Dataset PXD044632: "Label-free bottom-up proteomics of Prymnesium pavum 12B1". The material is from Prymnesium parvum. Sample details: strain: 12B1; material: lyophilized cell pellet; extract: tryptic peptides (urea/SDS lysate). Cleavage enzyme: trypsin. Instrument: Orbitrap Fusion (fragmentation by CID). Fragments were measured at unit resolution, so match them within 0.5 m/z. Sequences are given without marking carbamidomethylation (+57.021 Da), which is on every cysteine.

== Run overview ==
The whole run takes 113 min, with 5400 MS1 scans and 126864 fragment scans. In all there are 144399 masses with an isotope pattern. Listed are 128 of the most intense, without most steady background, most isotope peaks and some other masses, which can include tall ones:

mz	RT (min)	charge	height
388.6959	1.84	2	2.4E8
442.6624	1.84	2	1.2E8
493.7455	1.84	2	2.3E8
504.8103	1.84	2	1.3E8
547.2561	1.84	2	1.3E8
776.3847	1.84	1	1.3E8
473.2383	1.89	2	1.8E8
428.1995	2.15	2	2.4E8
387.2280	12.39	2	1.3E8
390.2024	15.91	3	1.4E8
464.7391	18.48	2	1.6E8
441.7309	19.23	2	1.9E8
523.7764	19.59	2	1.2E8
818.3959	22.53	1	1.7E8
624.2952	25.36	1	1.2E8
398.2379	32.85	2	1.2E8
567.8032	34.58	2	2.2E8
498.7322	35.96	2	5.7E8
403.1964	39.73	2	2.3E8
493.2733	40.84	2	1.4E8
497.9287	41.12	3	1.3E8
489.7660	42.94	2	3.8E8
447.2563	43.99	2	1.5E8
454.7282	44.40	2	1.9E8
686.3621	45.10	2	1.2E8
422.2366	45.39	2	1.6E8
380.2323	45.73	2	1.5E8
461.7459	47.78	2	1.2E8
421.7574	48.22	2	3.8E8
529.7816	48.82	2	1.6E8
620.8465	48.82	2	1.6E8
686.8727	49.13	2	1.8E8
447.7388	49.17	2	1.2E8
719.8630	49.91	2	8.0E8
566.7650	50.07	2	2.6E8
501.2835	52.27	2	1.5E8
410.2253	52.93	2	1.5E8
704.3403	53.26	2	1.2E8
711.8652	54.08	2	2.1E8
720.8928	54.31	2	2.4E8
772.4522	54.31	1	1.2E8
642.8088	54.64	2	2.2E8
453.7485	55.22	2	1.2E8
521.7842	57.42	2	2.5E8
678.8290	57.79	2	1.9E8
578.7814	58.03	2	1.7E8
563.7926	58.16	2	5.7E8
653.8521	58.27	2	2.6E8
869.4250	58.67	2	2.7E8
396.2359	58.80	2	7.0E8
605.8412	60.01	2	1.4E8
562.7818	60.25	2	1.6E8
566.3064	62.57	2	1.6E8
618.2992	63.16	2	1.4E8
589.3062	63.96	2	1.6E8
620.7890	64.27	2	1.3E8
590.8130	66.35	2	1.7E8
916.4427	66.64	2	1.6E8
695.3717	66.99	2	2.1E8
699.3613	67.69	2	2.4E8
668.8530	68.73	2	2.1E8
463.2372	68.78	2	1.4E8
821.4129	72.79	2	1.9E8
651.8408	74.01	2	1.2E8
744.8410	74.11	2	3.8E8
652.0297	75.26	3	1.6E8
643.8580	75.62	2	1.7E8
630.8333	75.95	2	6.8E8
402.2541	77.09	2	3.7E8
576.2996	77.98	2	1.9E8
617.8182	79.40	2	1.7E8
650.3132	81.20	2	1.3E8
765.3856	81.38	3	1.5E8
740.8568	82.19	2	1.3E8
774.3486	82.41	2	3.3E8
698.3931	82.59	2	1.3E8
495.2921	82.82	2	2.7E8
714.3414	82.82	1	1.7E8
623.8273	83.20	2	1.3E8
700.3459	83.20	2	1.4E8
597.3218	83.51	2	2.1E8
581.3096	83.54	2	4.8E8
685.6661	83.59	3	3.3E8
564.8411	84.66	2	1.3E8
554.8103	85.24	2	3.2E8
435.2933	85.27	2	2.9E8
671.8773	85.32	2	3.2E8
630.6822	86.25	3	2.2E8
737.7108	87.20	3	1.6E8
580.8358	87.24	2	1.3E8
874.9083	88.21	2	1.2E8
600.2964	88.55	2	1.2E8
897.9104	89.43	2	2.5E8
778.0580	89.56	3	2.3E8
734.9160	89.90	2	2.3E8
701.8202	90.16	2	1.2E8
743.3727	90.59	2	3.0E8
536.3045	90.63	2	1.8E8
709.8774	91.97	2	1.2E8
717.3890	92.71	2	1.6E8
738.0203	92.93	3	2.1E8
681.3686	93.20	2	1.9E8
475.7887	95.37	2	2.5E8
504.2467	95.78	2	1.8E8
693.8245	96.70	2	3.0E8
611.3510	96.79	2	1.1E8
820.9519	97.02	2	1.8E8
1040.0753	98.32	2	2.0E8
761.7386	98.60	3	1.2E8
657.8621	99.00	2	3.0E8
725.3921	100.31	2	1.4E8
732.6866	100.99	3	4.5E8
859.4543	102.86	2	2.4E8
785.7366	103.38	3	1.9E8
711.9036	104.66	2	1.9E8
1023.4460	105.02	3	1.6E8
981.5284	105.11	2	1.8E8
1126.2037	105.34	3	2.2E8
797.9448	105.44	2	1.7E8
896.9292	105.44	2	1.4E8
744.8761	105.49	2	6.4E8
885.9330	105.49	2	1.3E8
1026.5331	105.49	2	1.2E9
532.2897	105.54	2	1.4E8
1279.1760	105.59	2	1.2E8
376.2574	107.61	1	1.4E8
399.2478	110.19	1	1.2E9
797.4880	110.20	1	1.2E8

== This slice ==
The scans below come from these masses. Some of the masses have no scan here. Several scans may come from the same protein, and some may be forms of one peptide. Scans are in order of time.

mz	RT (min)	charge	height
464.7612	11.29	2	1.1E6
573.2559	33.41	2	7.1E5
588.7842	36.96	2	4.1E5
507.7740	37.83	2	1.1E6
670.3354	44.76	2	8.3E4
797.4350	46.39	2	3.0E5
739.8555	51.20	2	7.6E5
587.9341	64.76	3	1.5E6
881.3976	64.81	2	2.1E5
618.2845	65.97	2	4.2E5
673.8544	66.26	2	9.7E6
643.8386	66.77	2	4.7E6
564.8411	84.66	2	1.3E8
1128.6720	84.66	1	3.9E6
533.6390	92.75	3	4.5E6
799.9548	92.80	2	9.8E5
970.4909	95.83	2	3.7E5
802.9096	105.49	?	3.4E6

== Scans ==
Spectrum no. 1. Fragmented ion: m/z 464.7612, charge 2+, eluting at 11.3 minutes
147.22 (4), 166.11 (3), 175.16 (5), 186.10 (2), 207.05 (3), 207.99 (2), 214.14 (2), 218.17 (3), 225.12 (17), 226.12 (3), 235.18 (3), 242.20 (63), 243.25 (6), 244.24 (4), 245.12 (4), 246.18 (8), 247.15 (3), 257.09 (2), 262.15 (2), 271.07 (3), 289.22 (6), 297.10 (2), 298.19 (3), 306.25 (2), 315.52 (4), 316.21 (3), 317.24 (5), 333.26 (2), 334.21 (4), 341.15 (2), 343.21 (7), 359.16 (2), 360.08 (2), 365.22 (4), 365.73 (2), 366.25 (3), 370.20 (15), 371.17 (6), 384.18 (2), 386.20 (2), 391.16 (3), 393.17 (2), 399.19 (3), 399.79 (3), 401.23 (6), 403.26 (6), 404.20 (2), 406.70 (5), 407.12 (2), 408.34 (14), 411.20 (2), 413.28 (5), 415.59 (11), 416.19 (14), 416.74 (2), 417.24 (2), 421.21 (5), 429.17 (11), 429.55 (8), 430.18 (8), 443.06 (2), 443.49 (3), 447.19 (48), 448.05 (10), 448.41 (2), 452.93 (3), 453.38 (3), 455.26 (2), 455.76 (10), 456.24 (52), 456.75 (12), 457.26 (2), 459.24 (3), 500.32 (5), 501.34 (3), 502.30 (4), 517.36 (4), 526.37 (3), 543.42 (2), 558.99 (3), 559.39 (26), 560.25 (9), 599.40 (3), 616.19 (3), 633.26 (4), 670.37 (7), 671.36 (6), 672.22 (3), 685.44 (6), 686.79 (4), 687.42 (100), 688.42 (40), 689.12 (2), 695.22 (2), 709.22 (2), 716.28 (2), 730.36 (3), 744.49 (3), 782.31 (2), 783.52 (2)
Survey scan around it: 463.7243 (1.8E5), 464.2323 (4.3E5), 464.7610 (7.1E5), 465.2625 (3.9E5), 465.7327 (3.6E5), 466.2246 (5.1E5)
Candidates: {"IQQGVNAAK": "firm"}
From: P-type Ca(2+) transporter (AB1Y20_019760, A0AB34JSQ9)
Assigned peaks:
* 147.22 = y1
* 218.17 = y2
* 225.12 = b2-NH3
* 242.20 = b2
* 289.22 = y3
* 370.20 = b3
* 386.20 = y4-NH3
* 403.26 = y4
* 404.20 = y4 M+1
* 408.34 = y8++
* 456.24 = prec-H2O++
* 502.30 = y5
* 526.37 = b5
* 559.39 = y6
* 560.25 = y6 M+1
* 670.37 = y7-NH3
* 687.42 = y7
* 688.42 = y7 M+1

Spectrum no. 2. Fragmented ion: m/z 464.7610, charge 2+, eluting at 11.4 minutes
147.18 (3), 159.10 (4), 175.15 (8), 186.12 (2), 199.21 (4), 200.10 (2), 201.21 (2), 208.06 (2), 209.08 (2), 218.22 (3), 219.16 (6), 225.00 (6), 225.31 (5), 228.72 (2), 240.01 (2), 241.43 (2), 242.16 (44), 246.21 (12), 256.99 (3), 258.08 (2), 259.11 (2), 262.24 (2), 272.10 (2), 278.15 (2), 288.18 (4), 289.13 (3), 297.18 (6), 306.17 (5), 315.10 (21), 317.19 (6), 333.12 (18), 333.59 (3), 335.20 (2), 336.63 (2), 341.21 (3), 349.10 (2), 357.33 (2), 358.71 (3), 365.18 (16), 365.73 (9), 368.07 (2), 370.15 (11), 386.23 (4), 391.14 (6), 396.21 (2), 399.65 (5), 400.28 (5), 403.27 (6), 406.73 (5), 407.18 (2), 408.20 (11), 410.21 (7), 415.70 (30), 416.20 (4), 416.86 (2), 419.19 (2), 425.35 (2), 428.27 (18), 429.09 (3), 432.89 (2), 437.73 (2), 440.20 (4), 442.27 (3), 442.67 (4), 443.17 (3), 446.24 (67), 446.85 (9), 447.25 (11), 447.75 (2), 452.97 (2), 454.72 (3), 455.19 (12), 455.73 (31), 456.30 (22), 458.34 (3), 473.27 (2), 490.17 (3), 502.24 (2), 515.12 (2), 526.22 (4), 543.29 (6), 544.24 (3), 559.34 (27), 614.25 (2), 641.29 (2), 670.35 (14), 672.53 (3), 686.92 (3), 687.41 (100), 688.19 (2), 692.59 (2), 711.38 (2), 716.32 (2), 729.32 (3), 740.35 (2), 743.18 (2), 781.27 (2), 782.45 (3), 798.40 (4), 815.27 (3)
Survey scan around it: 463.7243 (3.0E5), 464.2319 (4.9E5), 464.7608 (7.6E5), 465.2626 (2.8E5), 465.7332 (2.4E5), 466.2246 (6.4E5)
Same precursor as scan 1 and at about the same time. The peaks in common include scan 1's b5, y1, y2, y4, y5, y6, y7 and y8++.
Candidates: {"IQQGVNAAK": "firm"}
From: P-type Ca(2+) transporter (AB1Y20_019760, A0AB34JSQ9)
Assigned peaks:
* 147.18 = y1
* 218.22 = y2
* 242.16 = b2
* 370.15 = b3
* 386.23 = y4-NH3
* 403.27 = y4
* 408.20 = y8++
* 410.21 = b4-NH3
* 455.73 = prec-H2O++
* 502.24 = y5
* 526.22 = b5
* 559.34 = y6
* 670.35 = y7-NH3
* 687.41 = y7
* 711.38 = b7
* 782.45 = b8
* 798.40 = y8-NH3

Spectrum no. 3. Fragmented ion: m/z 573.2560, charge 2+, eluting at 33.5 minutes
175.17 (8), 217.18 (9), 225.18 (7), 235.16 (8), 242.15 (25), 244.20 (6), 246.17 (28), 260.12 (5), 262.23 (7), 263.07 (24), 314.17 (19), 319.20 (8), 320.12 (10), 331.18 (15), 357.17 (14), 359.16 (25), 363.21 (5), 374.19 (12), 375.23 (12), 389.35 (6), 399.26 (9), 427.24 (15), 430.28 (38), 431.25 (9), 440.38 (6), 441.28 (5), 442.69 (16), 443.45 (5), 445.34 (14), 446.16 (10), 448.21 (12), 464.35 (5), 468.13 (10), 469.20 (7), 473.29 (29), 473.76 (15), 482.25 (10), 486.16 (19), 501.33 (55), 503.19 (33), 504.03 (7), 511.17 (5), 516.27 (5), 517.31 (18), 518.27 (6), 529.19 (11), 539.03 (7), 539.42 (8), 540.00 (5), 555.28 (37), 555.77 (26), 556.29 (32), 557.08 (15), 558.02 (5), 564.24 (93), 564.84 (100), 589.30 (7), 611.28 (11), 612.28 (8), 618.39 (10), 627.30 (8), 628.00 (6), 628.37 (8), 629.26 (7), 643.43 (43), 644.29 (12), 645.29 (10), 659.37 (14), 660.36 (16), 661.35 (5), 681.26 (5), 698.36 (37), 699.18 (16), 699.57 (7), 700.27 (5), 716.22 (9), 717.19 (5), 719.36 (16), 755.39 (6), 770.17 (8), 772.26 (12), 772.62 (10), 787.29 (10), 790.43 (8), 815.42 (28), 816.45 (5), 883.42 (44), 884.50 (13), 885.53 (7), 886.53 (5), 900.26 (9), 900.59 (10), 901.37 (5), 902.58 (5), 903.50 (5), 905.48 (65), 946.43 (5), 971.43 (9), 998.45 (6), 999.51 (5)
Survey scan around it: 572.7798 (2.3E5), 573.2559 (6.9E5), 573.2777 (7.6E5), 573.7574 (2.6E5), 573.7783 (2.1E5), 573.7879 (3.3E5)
Candidates: {"FDGQSEYTAK": "firm"}
From: Uncharacterized protein (AB1Y20_020663, A0AB34JYP3)
Assigned peaks:
* 235.16 = a2
* 263.07 = b2
* 319.20 = y3
* 320.12 = b3
* 430.28 = b4-H2O
* 448.21 = b4
* 464.35 = y4-H2O
* 482.25 = y4
* 564.24 = prec-H2O++
* 611.28 = y5
* 681.26 = y6-NH3
* 698.36 = y6
* 699.18 = y6 M+1
* 883.42 = y8
* 884.50 = y8 M+1
* 998.45 = y9

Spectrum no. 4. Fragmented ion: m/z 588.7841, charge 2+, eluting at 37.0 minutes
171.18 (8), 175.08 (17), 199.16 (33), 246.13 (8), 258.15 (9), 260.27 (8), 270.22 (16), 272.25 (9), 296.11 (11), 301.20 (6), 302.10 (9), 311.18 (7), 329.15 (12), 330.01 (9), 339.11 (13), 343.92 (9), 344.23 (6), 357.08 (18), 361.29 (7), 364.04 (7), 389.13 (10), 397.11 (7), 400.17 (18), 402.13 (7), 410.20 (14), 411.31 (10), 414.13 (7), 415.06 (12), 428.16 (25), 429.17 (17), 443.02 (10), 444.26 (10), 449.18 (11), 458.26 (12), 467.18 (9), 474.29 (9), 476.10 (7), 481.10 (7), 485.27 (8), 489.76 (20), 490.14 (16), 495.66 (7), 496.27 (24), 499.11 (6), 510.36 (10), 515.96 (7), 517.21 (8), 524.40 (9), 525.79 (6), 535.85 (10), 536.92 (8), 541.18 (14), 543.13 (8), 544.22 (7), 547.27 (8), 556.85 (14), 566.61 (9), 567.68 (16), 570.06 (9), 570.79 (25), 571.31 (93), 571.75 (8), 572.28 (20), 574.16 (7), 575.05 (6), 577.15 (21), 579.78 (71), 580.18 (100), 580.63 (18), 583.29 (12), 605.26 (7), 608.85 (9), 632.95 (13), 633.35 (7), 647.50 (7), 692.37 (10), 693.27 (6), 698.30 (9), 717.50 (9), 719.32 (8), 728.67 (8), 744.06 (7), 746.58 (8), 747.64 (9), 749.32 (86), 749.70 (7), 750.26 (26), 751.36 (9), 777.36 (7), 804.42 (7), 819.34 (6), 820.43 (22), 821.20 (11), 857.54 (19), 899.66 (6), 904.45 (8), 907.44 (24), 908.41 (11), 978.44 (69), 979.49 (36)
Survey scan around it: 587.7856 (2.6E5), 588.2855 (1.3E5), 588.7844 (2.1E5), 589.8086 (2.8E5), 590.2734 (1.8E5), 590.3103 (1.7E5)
Candidates: {"VVASAGDDGMVR": "firm"}
From: Probable cytosolic iron-sulfur protein assembly protein CIAO1 homolog (AB1Y20_010434, A0AB34IQS2)
Assigned peaks:
* 171.18 = a2
* 175.08 = y1
* 199.16 = b2
* 270.22 = b3
* 329.15 = a4
* 339.11 = b4-H2O
* 357.08 = b4
* 400.17 = a5
* 410.20 = b5-H2O
* 428.16 = b5
* 444.26 = y4-H2O
* 485.27 = b6
* 489.76 = y10++
* 577.15 = y5
* 580.18 = prec-H2O++
* 692.37 = y6
* 693.27 = y6 M+1
* 749.32 = y7
* 820.43 = y8
* 907.44 = y9
* 908.41 = y9 M+1
* 978.44 = y10
* 979.49 = y10 M+1

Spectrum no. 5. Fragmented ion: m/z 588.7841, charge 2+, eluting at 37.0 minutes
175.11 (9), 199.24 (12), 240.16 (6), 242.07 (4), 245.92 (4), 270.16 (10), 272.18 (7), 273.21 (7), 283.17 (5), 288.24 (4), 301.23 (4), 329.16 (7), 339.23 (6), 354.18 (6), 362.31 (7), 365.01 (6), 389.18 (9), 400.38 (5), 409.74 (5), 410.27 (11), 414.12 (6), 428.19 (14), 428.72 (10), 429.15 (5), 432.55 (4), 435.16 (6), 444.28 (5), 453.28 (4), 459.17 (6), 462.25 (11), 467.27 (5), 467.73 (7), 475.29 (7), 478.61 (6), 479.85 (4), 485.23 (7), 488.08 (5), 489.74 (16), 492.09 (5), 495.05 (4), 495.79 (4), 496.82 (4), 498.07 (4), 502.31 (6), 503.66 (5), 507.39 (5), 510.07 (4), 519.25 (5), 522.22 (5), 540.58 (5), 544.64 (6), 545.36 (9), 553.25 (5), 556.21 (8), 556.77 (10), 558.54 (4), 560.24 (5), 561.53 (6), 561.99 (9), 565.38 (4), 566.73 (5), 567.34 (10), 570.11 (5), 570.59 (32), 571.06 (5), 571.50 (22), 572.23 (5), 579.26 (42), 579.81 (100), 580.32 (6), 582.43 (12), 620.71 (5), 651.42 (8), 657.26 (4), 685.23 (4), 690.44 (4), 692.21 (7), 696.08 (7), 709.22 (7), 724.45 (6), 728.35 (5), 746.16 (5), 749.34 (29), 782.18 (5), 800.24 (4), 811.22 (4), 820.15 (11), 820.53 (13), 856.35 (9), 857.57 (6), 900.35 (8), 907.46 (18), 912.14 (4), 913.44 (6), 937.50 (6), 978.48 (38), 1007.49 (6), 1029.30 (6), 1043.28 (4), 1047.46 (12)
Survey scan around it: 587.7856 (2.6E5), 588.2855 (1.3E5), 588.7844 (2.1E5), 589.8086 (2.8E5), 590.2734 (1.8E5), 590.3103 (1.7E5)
The same precursor as scan 4 and at about the same time. Shared peaks include that scan's b5, b6, y1, y7, y8, y9, y10 and y10++.
Candidates: {"VVASAGDDGMVR": "firm"}
From: Probable cytosolic iron-sulfur protein assembly protein CIAO1 homolog (AB1Y20_010434, A0AB34IQS2)
Assigned peaks:
* 175.11 = y1
* 199.24 = b2
* 270.16 = b3
* 329.16 = a4
* 339.23 = b4-H2O
* 410.27 = b5-H2O
* 428.19 = b5
* 444.28 = y4-H2O
* 462.25 = y4
* 467.27 = b6-H2O
* 485.23 = b6
* 489.74 = y10++
* 560.24 = y5-NH3
* 579.81 = prec-H2O++
* 582.43 = b7-H2O
* 749.34 = y7
* 820.53 = y8
* 907.46 = y9
* 978.48 = y10

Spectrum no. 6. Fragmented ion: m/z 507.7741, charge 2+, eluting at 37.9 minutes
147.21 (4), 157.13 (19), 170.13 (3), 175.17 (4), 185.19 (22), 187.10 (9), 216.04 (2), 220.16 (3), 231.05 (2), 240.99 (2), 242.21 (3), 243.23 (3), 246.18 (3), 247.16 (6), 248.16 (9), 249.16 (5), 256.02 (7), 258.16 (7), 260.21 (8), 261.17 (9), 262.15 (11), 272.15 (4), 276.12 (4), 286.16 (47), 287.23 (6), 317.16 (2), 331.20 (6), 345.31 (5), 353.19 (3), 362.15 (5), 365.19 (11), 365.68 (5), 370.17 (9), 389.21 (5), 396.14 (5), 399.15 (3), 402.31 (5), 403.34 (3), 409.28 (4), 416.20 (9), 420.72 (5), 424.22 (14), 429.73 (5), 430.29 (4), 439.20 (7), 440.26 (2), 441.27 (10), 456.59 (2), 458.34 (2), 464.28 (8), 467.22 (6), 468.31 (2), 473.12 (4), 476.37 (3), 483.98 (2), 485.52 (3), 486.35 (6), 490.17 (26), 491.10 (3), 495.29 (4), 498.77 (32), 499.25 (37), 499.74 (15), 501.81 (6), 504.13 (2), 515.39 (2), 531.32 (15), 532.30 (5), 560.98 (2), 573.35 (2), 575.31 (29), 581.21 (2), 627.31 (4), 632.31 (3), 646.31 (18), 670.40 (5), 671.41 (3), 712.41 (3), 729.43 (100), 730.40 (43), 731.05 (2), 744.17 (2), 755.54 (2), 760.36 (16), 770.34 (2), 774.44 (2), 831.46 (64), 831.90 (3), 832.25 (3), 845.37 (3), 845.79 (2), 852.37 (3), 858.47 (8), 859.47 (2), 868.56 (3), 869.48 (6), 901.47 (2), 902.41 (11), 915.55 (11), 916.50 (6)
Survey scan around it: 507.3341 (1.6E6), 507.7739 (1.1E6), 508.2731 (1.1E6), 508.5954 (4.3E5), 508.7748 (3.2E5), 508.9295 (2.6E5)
Candidates: {"VGEPTEAALK": "firm"}
From: P-type Ca(2+) transporter (AB1Y20_019760, A0AB34JSQ9)
Assigned peaks:
* 147.21 = y1
* 157.13 = b2
* 242.21 = y2-H2O
* 258.16 = a3
* 260.21 = y2
* 286.16 = b3
* 331.20 = y3
* 365.19 = b4-H2O
* 402.31 = y4
* 499.25 = prec-H2O++
* 531.32 = y5
* 532.30 = y5 M+1
* 632.31 = y6
* 712.41 = y7-NH3
* 729.43 = y7
* 730.40 = y7 M+1
* 858.47 = y8
* 859.47 = y8 M+1
* 915.55 = y9
* 916.50 = y9 M+1

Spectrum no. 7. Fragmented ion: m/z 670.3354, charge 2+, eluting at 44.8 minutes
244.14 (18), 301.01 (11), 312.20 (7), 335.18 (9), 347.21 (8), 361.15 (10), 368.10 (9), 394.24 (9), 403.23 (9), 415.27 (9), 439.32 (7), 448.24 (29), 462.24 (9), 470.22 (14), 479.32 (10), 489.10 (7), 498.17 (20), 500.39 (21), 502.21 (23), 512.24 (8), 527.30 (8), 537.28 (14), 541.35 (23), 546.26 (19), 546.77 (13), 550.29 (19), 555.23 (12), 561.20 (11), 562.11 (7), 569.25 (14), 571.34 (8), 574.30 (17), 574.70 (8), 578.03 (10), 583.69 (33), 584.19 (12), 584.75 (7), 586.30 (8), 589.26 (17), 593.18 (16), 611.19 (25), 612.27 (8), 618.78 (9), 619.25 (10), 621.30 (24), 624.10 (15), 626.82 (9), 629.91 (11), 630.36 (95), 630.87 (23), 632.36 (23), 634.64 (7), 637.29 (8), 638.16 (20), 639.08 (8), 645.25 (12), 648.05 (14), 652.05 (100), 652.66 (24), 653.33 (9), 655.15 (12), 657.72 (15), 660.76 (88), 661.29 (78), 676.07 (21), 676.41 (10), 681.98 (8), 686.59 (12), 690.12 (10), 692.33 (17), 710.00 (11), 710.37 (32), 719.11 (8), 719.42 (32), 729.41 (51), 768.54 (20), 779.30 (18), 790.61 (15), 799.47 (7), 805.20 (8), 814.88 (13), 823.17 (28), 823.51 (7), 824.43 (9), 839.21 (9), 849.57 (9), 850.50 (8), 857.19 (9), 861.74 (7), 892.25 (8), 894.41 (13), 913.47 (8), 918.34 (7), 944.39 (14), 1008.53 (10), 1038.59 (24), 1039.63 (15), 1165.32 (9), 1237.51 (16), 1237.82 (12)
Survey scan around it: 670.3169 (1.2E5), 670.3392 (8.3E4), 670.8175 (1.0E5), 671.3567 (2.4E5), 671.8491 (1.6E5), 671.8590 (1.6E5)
Candidates: {"LAM[Oxidation]M[Oxidation]AASAITATR": "good"}
From: Letm1 RBD domain-containing protein (AB1Y20_000829, A0AB34KA93)
Assigned peaks:
* 347.21 = y3
* 448.24 = y4
* 479.32 = b4
* 550.29 = b5
* 621.30 = b6
* 632.36 = y6
* 661.29 = prec-H2O++
* 719.42 = y7
* 779.30 = b8
* 1008.53 = y10

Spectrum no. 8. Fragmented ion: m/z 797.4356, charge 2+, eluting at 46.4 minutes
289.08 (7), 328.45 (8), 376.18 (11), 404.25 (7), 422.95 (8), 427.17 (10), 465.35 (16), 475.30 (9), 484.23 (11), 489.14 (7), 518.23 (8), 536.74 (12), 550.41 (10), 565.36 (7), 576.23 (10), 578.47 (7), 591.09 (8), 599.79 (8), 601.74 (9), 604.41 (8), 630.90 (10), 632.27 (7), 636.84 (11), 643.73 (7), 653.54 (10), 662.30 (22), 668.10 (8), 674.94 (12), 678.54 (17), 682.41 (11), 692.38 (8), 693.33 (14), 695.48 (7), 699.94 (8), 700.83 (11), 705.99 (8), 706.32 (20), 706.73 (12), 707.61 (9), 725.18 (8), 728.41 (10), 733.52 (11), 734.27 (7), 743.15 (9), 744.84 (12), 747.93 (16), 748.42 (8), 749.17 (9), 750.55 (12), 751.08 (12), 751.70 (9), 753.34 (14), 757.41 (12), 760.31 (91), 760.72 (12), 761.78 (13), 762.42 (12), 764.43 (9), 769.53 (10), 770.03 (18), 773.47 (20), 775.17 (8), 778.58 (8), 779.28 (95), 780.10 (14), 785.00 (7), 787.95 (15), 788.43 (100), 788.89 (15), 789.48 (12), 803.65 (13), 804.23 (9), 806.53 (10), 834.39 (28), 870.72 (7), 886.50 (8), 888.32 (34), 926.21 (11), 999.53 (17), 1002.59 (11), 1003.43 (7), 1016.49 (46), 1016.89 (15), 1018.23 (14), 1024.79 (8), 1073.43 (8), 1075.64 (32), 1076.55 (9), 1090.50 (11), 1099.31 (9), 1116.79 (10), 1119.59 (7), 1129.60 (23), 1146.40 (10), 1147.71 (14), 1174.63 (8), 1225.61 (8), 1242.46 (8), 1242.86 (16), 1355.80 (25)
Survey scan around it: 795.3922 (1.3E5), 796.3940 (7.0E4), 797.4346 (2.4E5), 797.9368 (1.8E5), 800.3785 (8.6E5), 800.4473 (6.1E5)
Candidates: {"HTILLQQPTSAAASR": "firm"}
From: Enhancer of rudimentary homolog (AB1Y20_021440, A0AB34JKL2)
Assigned peaks:
* 404.25 = y4
* 465.35 = b4
* 475.30 = y5
* 550.41 = a5
* 565.36 = y11++
* 578.47 = b5
* 678.54 = y13++ or a6
* 706.32 = b6
* 760.31 = y8
* 788.43 = prec-H2O++
* 834.39 = b7
* 888.32 = y9
* 1016.49 = y10
* 1119.59 = b10
* 1129.60 = y11
* 1225.61 = y12-NH3
* 1242.86 = y12
* 1355.80 = y13

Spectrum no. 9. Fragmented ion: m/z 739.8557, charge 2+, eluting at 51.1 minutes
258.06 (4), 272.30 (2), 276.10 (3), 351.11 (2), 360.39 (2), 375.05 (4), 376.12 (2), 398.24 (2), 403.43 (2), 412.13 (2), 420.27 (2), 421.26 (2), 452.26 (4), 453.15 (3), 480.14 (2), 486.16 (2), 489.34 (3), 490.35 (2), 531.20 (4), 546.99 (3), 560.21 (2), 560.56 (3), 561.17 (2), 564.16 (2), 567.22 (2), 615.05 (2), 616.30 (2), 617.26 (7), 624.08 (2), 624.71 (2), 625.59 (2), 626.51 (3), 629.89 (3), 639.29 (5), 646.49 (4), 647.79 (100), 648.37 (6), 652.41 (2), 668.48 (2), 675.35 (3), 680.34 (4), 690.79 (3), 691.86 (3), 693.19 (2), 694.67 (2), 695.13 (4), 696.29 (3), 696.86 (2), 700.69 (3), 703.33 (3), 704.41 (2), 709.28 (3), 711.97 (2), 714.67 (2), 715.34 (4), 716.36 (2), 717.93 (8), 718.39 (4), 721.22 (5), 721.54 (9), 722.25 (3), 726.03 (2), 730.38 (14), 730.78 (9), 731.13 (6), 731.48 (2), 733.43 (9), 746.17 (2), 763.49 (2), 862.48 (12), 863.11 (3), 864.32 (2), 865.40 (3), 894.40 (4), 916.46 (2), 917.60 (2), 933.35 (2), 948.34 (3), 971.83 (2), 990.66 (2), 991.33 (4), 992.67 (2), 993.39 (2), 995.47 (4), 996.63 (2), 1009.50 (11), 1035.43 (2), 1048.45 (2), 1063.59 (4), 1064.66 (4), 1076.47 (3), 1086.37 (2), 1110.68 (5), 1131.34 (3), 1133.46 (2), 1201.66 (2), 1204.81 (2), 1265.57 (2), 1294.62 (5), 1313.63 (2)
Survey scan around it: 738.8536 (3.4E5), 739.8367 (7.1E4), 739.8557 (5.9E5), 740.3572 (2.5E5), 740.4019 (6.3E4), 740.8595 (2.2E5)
Candidates: {"ALPSTFESDQGAQK": "firm"}
From: Letm1 RBD domain-containing protein (AB1Y20_000829, A0AB34KA93)
Assigned peaks:
* 452.26 = b5-H2O
* 531.20 = y5
* 617.26 = b6
* 646.49 = y6
* 647.79 = y12++
* 715.34 = y7-H2O
* 730.38 = prec-H2O++
* 733.43 = y7
* 862.48 = y8
* 948.34 = b9
* 1009.50 = y9
* 1076.47 = b10
* 1110.68 = y10
* 1133.46 = b11
* 1294.62 = y12

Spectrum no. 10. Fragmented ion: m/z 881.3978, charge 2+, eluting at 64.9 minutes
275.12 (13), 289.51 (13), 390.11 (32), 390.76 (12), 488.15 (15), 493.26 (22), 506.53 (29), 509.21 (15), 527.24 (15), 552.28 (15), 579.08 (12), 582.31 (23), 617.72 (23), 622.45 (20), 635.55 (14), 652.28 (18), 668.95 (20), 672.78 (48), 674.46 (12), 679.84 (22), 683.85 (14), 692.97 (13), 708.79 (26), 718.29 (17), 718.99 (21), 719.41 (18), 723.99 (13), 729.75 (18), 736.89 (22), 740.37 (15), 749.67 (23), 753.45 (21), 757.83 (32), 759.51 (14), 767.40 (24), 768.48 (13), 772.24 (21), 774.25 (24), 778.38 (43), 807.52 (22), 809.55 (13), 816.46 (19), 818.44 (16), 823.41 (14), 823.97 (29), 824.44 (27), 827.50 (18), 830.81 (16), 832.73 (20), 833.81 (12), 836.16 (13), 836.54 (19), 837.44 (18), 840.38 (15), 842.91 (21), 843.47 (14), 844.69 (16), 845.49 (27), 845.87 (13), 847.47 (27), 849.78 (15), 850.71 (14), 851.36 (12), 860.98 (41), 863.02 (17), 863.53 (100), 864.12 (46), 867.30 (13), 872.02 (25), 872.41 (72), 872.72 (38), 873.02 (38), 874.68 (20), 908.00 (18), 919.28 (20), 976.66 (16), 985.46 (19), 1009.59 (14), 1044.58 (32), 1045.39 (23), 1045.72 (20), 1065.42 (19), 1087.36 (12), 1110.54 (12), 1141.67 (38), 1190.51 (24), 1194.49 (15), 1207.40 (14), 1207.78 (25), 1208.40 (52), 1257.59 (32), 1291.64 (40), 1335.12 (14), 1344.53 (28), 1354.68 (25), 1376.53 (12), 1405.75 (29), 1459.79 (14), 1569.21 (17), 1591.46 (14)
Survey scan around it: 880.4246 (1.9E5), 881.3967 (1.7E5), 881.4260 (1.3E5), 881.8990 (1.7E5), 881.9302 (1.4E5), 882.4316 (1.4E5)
Candidates: {"AFAQHYYQTFDTNR": "firm"}
From: Nuclear transport factor 2 (AB1Y20_000913, A0AB34K9D5)
Assigned peaks:
* 390.11 = y3
* 527.24 = a5
* 652.28 = y5
* 672.78 = y10++
* 718.29 = b6
* 736.89 = y11++
* 753.45 = y6
* 872.41 = prec-H2O++
* 1009.59 = b8
* 1044.58 = y8
* 1045.39 = y8 M+1
* 1110.54 = b9
* 1190.51 = y9-NH3
* 1207.40 = y9
* 1257.59 = b10
* 1344.53 = y10
* 1354.68 = b11-H2O

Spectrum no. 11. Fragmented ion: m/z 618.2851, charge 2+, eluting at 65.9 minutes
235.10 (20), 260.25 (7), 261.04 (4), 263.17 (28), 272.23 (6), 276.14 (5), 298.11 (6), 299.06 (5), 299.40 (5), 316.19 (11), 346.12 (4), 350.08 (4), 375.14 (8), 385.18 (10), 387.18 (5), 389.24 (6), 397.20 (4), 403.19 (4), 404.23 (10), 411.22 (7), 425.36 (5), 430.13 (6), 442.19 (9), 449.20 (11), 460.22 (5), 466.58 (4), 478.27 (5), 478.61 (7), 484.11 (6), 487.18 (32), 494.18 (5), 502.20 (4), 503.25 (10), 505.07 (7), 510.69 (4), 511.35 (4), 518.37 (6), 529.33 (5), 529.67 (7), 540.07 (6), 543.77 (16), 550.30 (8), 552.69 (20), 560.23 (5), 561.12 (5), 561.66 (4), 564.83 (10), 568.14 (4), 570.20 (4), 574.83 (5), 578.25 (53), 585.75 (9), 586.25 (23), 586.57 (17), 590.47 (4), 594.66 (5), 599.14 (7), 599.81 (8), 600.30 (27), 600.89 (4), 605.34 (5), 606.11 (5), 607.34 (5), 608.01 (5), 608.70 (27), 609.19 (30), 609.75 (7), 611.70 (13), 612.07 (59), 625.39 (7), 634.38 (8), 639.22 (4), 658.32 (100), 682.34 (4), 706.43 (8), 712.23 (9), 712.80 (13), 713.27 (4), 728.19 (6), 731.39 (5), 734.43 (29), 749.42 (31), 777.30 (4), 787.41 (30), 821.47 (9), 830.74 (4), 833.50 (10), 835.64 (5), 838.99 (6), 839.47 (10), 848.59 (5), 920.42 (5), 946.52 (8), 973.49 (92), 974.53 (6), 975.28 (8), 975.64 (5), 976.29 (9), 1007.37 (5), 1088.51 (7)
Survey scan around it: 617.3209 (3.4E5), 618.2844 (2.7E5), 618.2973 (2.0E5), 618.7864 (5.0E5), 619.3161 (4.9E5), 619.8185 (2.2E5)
Candidates: {"VYWEPDEAAR": "good"}
From: Uncharacterized protein (AB1Y20_020663, A0AB34JYP3)
Assigned peaks:
* 235.10 = a2
* 263.17 = b2
* 385.18 = y7-H2O++
* 449.20 = b3
* 487.18 = y8++
* 550.30 = a4
* 560.23 = b4-H2O
* 578.25 = b4
* 609.19 = prec-H2O++
* 658.32 = y6
* 787.41 = y7
* 973.49 = y8
* 974.53 = y8 M+1

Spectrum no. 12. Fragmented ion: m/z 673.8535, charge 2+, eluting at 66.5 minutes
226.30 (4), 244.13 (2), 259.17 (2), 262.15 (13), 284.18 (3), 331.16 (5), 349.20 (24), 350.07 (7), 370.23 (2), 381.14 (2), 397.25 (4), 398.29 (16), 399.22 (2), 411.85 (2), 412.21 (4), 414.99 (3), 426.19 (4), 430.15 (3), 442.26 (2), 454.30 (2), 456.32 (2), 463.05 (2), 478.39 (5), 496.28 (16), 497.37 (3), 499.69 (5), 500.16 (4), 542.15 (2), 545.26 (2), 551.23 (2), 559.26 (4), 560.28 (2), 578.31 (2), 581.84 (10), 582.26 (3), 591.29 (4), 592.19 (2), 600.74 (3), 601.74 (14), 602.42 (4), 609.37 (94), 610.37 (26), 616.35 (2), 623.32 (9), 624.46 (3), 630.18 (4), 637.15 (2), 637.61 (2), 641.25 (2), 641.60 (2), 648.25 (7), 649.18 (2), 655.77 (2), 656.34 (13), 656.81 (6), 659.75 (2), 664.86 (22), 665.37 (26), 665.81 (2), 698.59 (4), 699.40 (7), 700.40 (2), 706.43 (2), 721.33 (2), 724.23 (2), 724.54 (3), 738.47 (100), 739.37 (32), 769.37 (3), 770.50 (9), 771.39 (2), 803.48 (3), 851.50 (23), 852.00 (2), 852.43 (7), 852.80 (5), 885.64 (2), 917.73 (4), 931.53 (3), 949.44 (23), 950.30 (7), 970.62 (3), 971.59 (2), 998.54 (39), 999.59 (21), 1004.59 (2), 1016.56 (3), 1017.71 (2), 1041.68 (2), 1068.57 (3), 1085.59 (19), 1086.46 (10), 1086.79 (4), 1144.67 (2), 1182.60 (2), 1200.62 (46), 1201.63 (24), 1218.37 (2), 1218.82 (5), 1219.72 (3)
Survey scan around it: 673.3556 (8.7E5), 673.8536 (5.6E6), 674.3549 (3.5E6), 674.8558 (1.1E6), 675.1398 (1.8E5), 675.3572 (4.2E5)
Candidates: {"ALGRPQDLFSDK": "firm"}
From: Photosystem I P700 chlorophyll A apoprotein A1 (psaA, Q8MAF8)
Assigned peaks:
* 244.13 = y2-H2O
* 262.15 = y2
* 331.16 = y3-H2O
* 349.20 = y3
* 350.07 = y3 M+1
* 398.29 = b4
* 399.22 = b4 M+1
* 496.28 = y4
* 497.37 = y4 M+1
* 581.84 = y10++
* 591.29 = y5-H2O
* 592.19 = y5-H2O M+1
* 609.37 = y5
* 610.37 = y5 M+1
* 623.32 = b6
* 624.46 = b6 M+1
* 664.86 = prec-H2O++
* 738.47 = b7
* 739.37 = b7 M+1
* 851.50 = b8
* 931.53 = y8-H2O
* 949.44 = y8
* 950.30 = y8 M+1
* 970.62 = a9
* 998.54 = b9
* 999.59 = b9 M+1
* 1068.57 = b10-NH3
* 1085.59 = b10
* 1086.46 = b10 M+1
* 1182.60 = b11-H2O
* 1200.62 = b11
* 1201.63 = b11 M+1

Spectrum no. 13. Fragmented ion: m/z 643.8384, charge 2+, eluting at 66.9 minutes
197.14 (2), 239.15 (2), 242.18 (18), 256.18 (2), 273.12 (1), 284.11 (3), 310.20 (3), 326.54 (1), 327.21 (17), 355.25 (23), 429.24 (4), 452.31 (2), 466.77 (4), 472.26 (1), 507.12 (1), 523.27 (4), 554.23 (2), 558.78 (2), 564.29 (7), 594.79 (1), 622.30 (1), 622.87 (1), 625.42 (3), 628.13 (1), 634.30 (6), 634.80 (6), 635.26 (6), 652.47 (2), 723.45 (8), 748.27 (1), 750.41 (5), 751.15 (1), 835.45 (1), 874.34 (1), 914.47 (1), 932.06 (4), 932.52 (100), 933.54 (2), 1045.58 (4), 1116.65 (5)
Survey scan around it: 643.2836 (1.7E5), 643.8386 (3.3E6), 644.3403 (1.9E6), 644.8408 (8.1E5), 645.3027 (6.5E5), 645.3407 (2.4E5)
Candidates: {"VAALPSLAGCEAK": "firm"}
From: ribose-5-phosphate isomerase (AB1Y20_023085, A0AB34JFN7)
Assigned peaks:
* 242.18 = b3
* 327.21 = a4
* 355.25 = b4
* 452.31 = b5
* 466.77 = y9++
* 523.27 = y10++
* 558.78 = y11++
* 564.29 = y5
* 634.80 = prec-H2O++
* 652.47 = b7
* 723.45 = b8
* 914.47 = y9-H2O
* 932.52 = y9
* 933.54 = y9 M+1
* 1045.58 = y10
* 1116.65 = y11

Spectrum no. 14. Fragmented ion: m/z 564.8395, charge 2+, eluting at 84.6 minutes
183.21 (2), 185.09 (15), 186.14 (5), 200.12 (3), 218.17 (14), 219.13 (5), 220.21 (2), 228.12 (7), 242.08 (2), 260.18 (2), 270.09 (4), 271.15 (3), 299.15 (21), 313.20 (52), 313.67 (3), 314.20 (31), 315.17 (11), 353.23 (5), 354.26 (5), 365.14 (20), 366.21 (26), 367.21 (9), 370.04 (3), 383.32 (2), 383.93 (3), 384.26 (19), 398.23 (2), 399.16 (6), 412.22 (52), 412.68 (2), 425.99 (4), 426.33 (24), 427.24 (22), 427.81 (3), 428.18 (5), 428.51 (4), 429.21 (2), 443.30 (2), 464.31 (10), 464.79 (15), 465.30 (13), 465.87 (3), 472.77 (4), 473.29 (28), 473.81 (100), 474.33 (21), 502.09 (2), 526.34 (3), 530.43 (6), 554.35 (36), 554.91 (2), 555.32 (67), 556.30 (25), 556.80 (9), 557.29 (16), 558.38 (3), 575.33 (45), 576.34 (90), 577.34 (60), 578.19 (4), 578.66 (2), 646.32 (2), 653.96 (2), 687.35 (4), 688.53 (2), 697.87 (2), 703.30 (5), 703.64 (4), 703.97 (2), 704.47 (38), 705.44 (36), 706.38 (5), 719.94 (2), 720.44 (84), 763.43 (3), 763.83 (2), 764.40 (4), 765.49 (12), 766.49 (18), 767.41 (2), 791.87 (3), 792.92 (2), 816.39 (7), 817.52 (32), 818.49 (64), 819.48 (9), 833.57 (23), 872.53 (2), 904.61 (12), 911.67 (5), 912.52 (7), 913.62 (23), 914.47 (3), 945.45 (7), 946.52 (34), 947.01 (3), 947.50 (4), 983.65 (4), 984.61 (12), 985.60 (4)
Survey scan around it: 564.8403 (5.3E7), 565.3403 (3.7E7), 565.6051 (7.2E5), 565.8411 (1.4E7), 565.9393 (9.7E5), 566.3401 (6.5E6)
Candidates: {"AIQLQPIFAK": "good"}
From: Photosystem I P700 chlorophyll A apoprotein A1 (psaA, Q8MAF8)
Assigned peaks:
* 185.09 = b2
* 200.12 = y2-H2O
* 218.17 = y2
* 313.20 = b3
* 365.14 = y3
* 426.33 = b4
* 526.34 = a5
* 554.35 = b5
* 575.33 = y5
* 764.40 = b7
* 911.67 = b8

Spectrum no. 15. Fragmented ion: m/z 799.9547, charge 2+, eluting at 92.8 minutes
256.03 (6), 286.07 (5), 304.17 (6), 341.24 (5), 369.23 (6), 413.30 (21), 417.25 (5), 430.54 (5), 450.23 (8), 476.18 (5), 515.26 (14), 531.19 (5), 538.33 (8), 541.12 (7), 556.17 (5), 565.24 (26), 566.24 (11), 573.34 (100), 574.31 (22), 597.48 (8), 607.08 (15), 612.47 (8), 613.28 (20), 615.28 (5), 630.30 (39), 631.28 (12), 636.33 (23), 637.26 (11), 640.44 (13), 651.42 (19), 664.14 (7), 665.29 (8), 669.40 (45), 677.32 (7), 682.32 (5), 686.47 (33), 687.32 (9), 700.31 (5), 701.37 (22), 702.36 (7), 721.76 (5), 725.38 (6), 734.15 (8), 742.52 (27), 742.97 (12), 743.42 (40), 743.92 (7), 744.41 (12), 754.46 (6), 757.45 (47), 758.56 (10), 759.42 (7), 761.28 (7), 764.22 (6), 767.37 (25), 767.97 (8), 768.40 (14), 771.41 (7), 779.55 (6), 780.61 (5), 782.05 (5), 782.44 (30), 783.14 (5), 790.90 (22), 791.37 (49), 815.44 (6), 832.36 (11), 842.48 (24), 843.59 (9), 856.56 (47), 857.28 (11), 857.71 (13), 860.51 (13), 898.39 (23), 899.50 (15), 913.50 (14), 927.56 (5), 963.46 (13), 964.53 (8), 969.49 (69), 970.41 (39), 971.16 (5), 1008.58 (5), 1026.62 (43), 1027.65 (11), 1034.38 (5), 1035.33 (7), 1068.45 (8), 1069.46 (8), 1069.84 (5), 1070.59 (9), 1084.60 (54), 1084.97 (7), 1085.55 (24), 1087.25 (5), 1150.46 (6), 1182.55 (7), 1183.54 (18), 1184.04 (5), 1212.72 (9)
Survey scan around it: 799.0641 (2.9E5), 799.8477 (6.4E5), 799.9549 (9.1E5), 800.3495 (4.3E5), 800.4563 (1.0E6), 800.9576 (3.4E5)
Candidates: {"DGTLKDIVAIPTSIR": "firm"}
From: ribose-5-phosphate isomerase (AB1Y20_023085, A0AB34JFN7)
Assigned peaks:
* 256.03 = b3-H2O
* 369.23 = b4-H2O
* 515.26 = b5
* 573.34 = y5
* 574.31 = y5 M+1
* 607.08 = y11++
* 613.28 = b6-NH3
* 630.30 = b6
* 631.28 = b6 M+1
* 669.40 = y6-NH3
* 686.47 = y6
* 687.32 = y6 M+1
* 725.38 = b7-H2O
* 742.52 = y14++
* 743.42 = b7
* 757.45 = y7
* 758.56 = y7 M+1
* 791.37 = prec-H2O++
* 842.48 = b8
* 843.59 = b8 M+1
* 856.56 = y8
* 913.50 = b9
* 969.49 = y9
* 970.41 = y9 M+1
* 1008.58 = b10-H2O
* 1026.62 = b10
* 1027.65 = b10 M+1
* 1084.60 = y10
* 1212.72 = y11

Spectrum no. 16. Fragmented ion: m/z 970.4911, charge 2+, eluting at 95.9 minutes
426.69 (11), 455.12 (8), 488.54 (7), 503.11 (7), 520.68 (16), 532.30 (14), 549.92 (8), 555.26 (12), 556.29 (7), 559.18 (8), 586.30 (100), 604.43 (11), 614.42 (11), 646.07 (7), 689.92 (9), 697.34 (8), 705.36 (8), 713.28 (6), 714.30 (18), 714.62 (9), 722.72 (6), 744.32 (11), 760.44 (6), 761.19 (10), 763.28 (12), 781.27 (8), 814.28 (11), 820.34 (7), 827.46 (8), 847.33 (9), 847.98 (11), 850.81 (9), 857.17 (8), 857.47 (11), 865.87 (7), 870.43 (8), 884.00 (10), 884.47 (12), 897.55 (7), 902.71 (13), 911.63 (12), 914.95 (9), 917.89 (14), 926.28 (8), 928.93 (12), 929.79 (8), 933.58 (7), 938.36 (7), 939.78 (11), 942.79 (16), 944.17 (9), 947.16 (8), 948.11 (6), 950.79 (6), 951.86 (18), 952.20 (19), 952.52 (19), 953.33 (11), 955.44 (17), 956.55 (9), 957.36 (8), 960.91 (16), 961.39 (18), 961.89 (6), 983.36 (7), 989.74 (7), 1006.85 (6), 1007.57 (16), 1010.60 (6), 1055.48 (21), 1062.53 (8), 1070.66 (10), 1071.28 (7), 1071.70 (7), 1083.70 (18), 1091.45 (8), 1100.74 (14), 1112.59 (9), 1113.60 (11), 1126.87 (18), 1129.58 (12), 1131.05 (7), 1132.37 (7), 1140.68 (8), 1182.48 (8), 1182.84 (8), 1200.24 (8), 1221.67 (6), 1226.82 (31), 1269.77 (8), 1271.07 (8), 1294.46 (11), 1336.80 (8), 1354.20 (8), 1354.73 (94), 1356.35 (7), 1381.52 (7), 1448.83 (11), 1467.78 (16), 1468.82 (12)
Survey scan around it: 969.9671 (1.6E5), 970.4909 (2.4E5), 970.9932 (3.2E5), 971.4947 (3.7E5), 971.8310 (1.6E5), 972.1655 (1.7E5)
Candidates: {"SAQDALSALQQLQPENAR": "good"}
From: P-type Ca(2+) transporter (AB1Y20_019760, A0AB34JSQ9)
Assigned peaks:
* 455.12 = b5-H2O
* 586.30 = y5 or b6
* 697.34 = y6-NH3
* 714.30 = y6
* 744.32 = b8
* 827.46 = y7
* 857.47 = b9
* 955.44 = y8
* 956.55 = y8 M+1
* 961.39 = prec-H2O++
* 1083.70 = y9
* 1113.60 = b11
* 1226.82 = b12
* 1354.73 = y12
* 1467.78 = y13
* 1468.82 = y13 M+1

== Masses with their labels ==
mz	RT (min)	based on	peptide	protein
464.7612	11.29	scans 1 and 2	IQQGVNAAK	P-type Ca(2+) transporter (A0AB34JSQ9)
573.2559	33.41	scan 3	FDGQSEYTAK	Uncharacterized protein (A0AB34JYP3)
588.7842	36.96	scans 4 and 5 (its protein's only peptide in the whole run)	VVASAGDDGMVR	Probable cytosolic iron-sulfur protein assembly protein CIAO1 homolog (A0AB34IQS2) (rests on one peptide)
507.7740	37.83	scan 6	VGEPTEAALK	P-type Ca(2+) transporter (A0AB34JSQ9)
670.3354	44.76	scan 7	LAM[Oxidation]M[Oxidation]AASAITATR	Letm1 RBD domain-containing protein (A0AB34KA93)
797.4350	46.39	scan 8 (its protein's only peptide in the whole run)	HTILLQQPTSAAASR	Enhancer of rudimentary homolog (A0AB34JKL2) (rests on one peptide)
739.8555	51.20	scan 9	ALPSTFESDQGAQK	Letm1 RBD domain-containing protein (A0AB34KA93)
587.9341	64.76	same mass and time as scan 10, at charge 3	AFAQHYYQTFDTNR	Nuclear transport factor 2 (A0AB34K9D5)
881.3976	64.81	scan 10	AFAQHYYQTFDTNR	Nuclear transport factor 2 (A0AB34K9D5)
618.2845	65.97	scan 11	VYWEPDEAAR	Uncharacterized protein (A0AB34JYP3)
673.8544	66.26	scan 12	ALGRPQDLFSDK	psaA
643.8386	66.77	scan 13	VAALPSLAGCEAK	ribose-5-phosphate isomerase (A0AB34JFN7)
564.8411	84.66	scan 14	AIQLQPIFAK	psaA
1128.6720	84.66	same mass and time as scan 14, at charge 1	AIQLQPIFAK	psaA
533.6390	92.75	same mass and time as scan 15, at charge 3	DGTLKDIVAIPTSIR	ribose-5-phosphate isomerase (A0AB34JFN7)
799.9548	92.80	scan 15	DGTLKDIVAIPTSIR	ribose-5-phosphate isomerase (A0AB34JFN7)
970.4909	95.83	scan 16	SAQDALSALQQLQPENAR	P-type Ca(2+) transporter (A0AB34JSQ9)
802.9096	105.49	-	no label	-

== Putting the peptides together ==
- Scans 1, 2, 6 and 16: 3 peptides of P-type Ca(2+) transporter (AB1Y20_019760, A0AB34JSQ9). These scans cover residues 160-177, 282-290 and 480-489 of its 1053 residues.
- Scans 3 and 11: 2 peptides of Uncharacterized protein (AB1Y20_020663, A0AB34JYP3). These scans cover residues 21-30 and 211-220 of its 358 residues.
- Scans 7 and 9: 2 peptides of Letm1 RBD domain-containing protein (AB1Y20_000829, A0AB34KA93). These scans cover residues 108-121 and 304-316 of its 330 residues.
- Scans 12 and 14: 2 peptides of Photosystem I P700 chlorophyll A apoprotein A1 (psaA, Q8MAF8). These scans cover residues 400-421 of its 465 residues.
- Scans 13 and 15: 2 peptides of ribose-5-phosphate isomerase (AB1Y20_023085, A0AB34JFN7). These scans cover residues 83-97 and 190-202 of its 278 residues.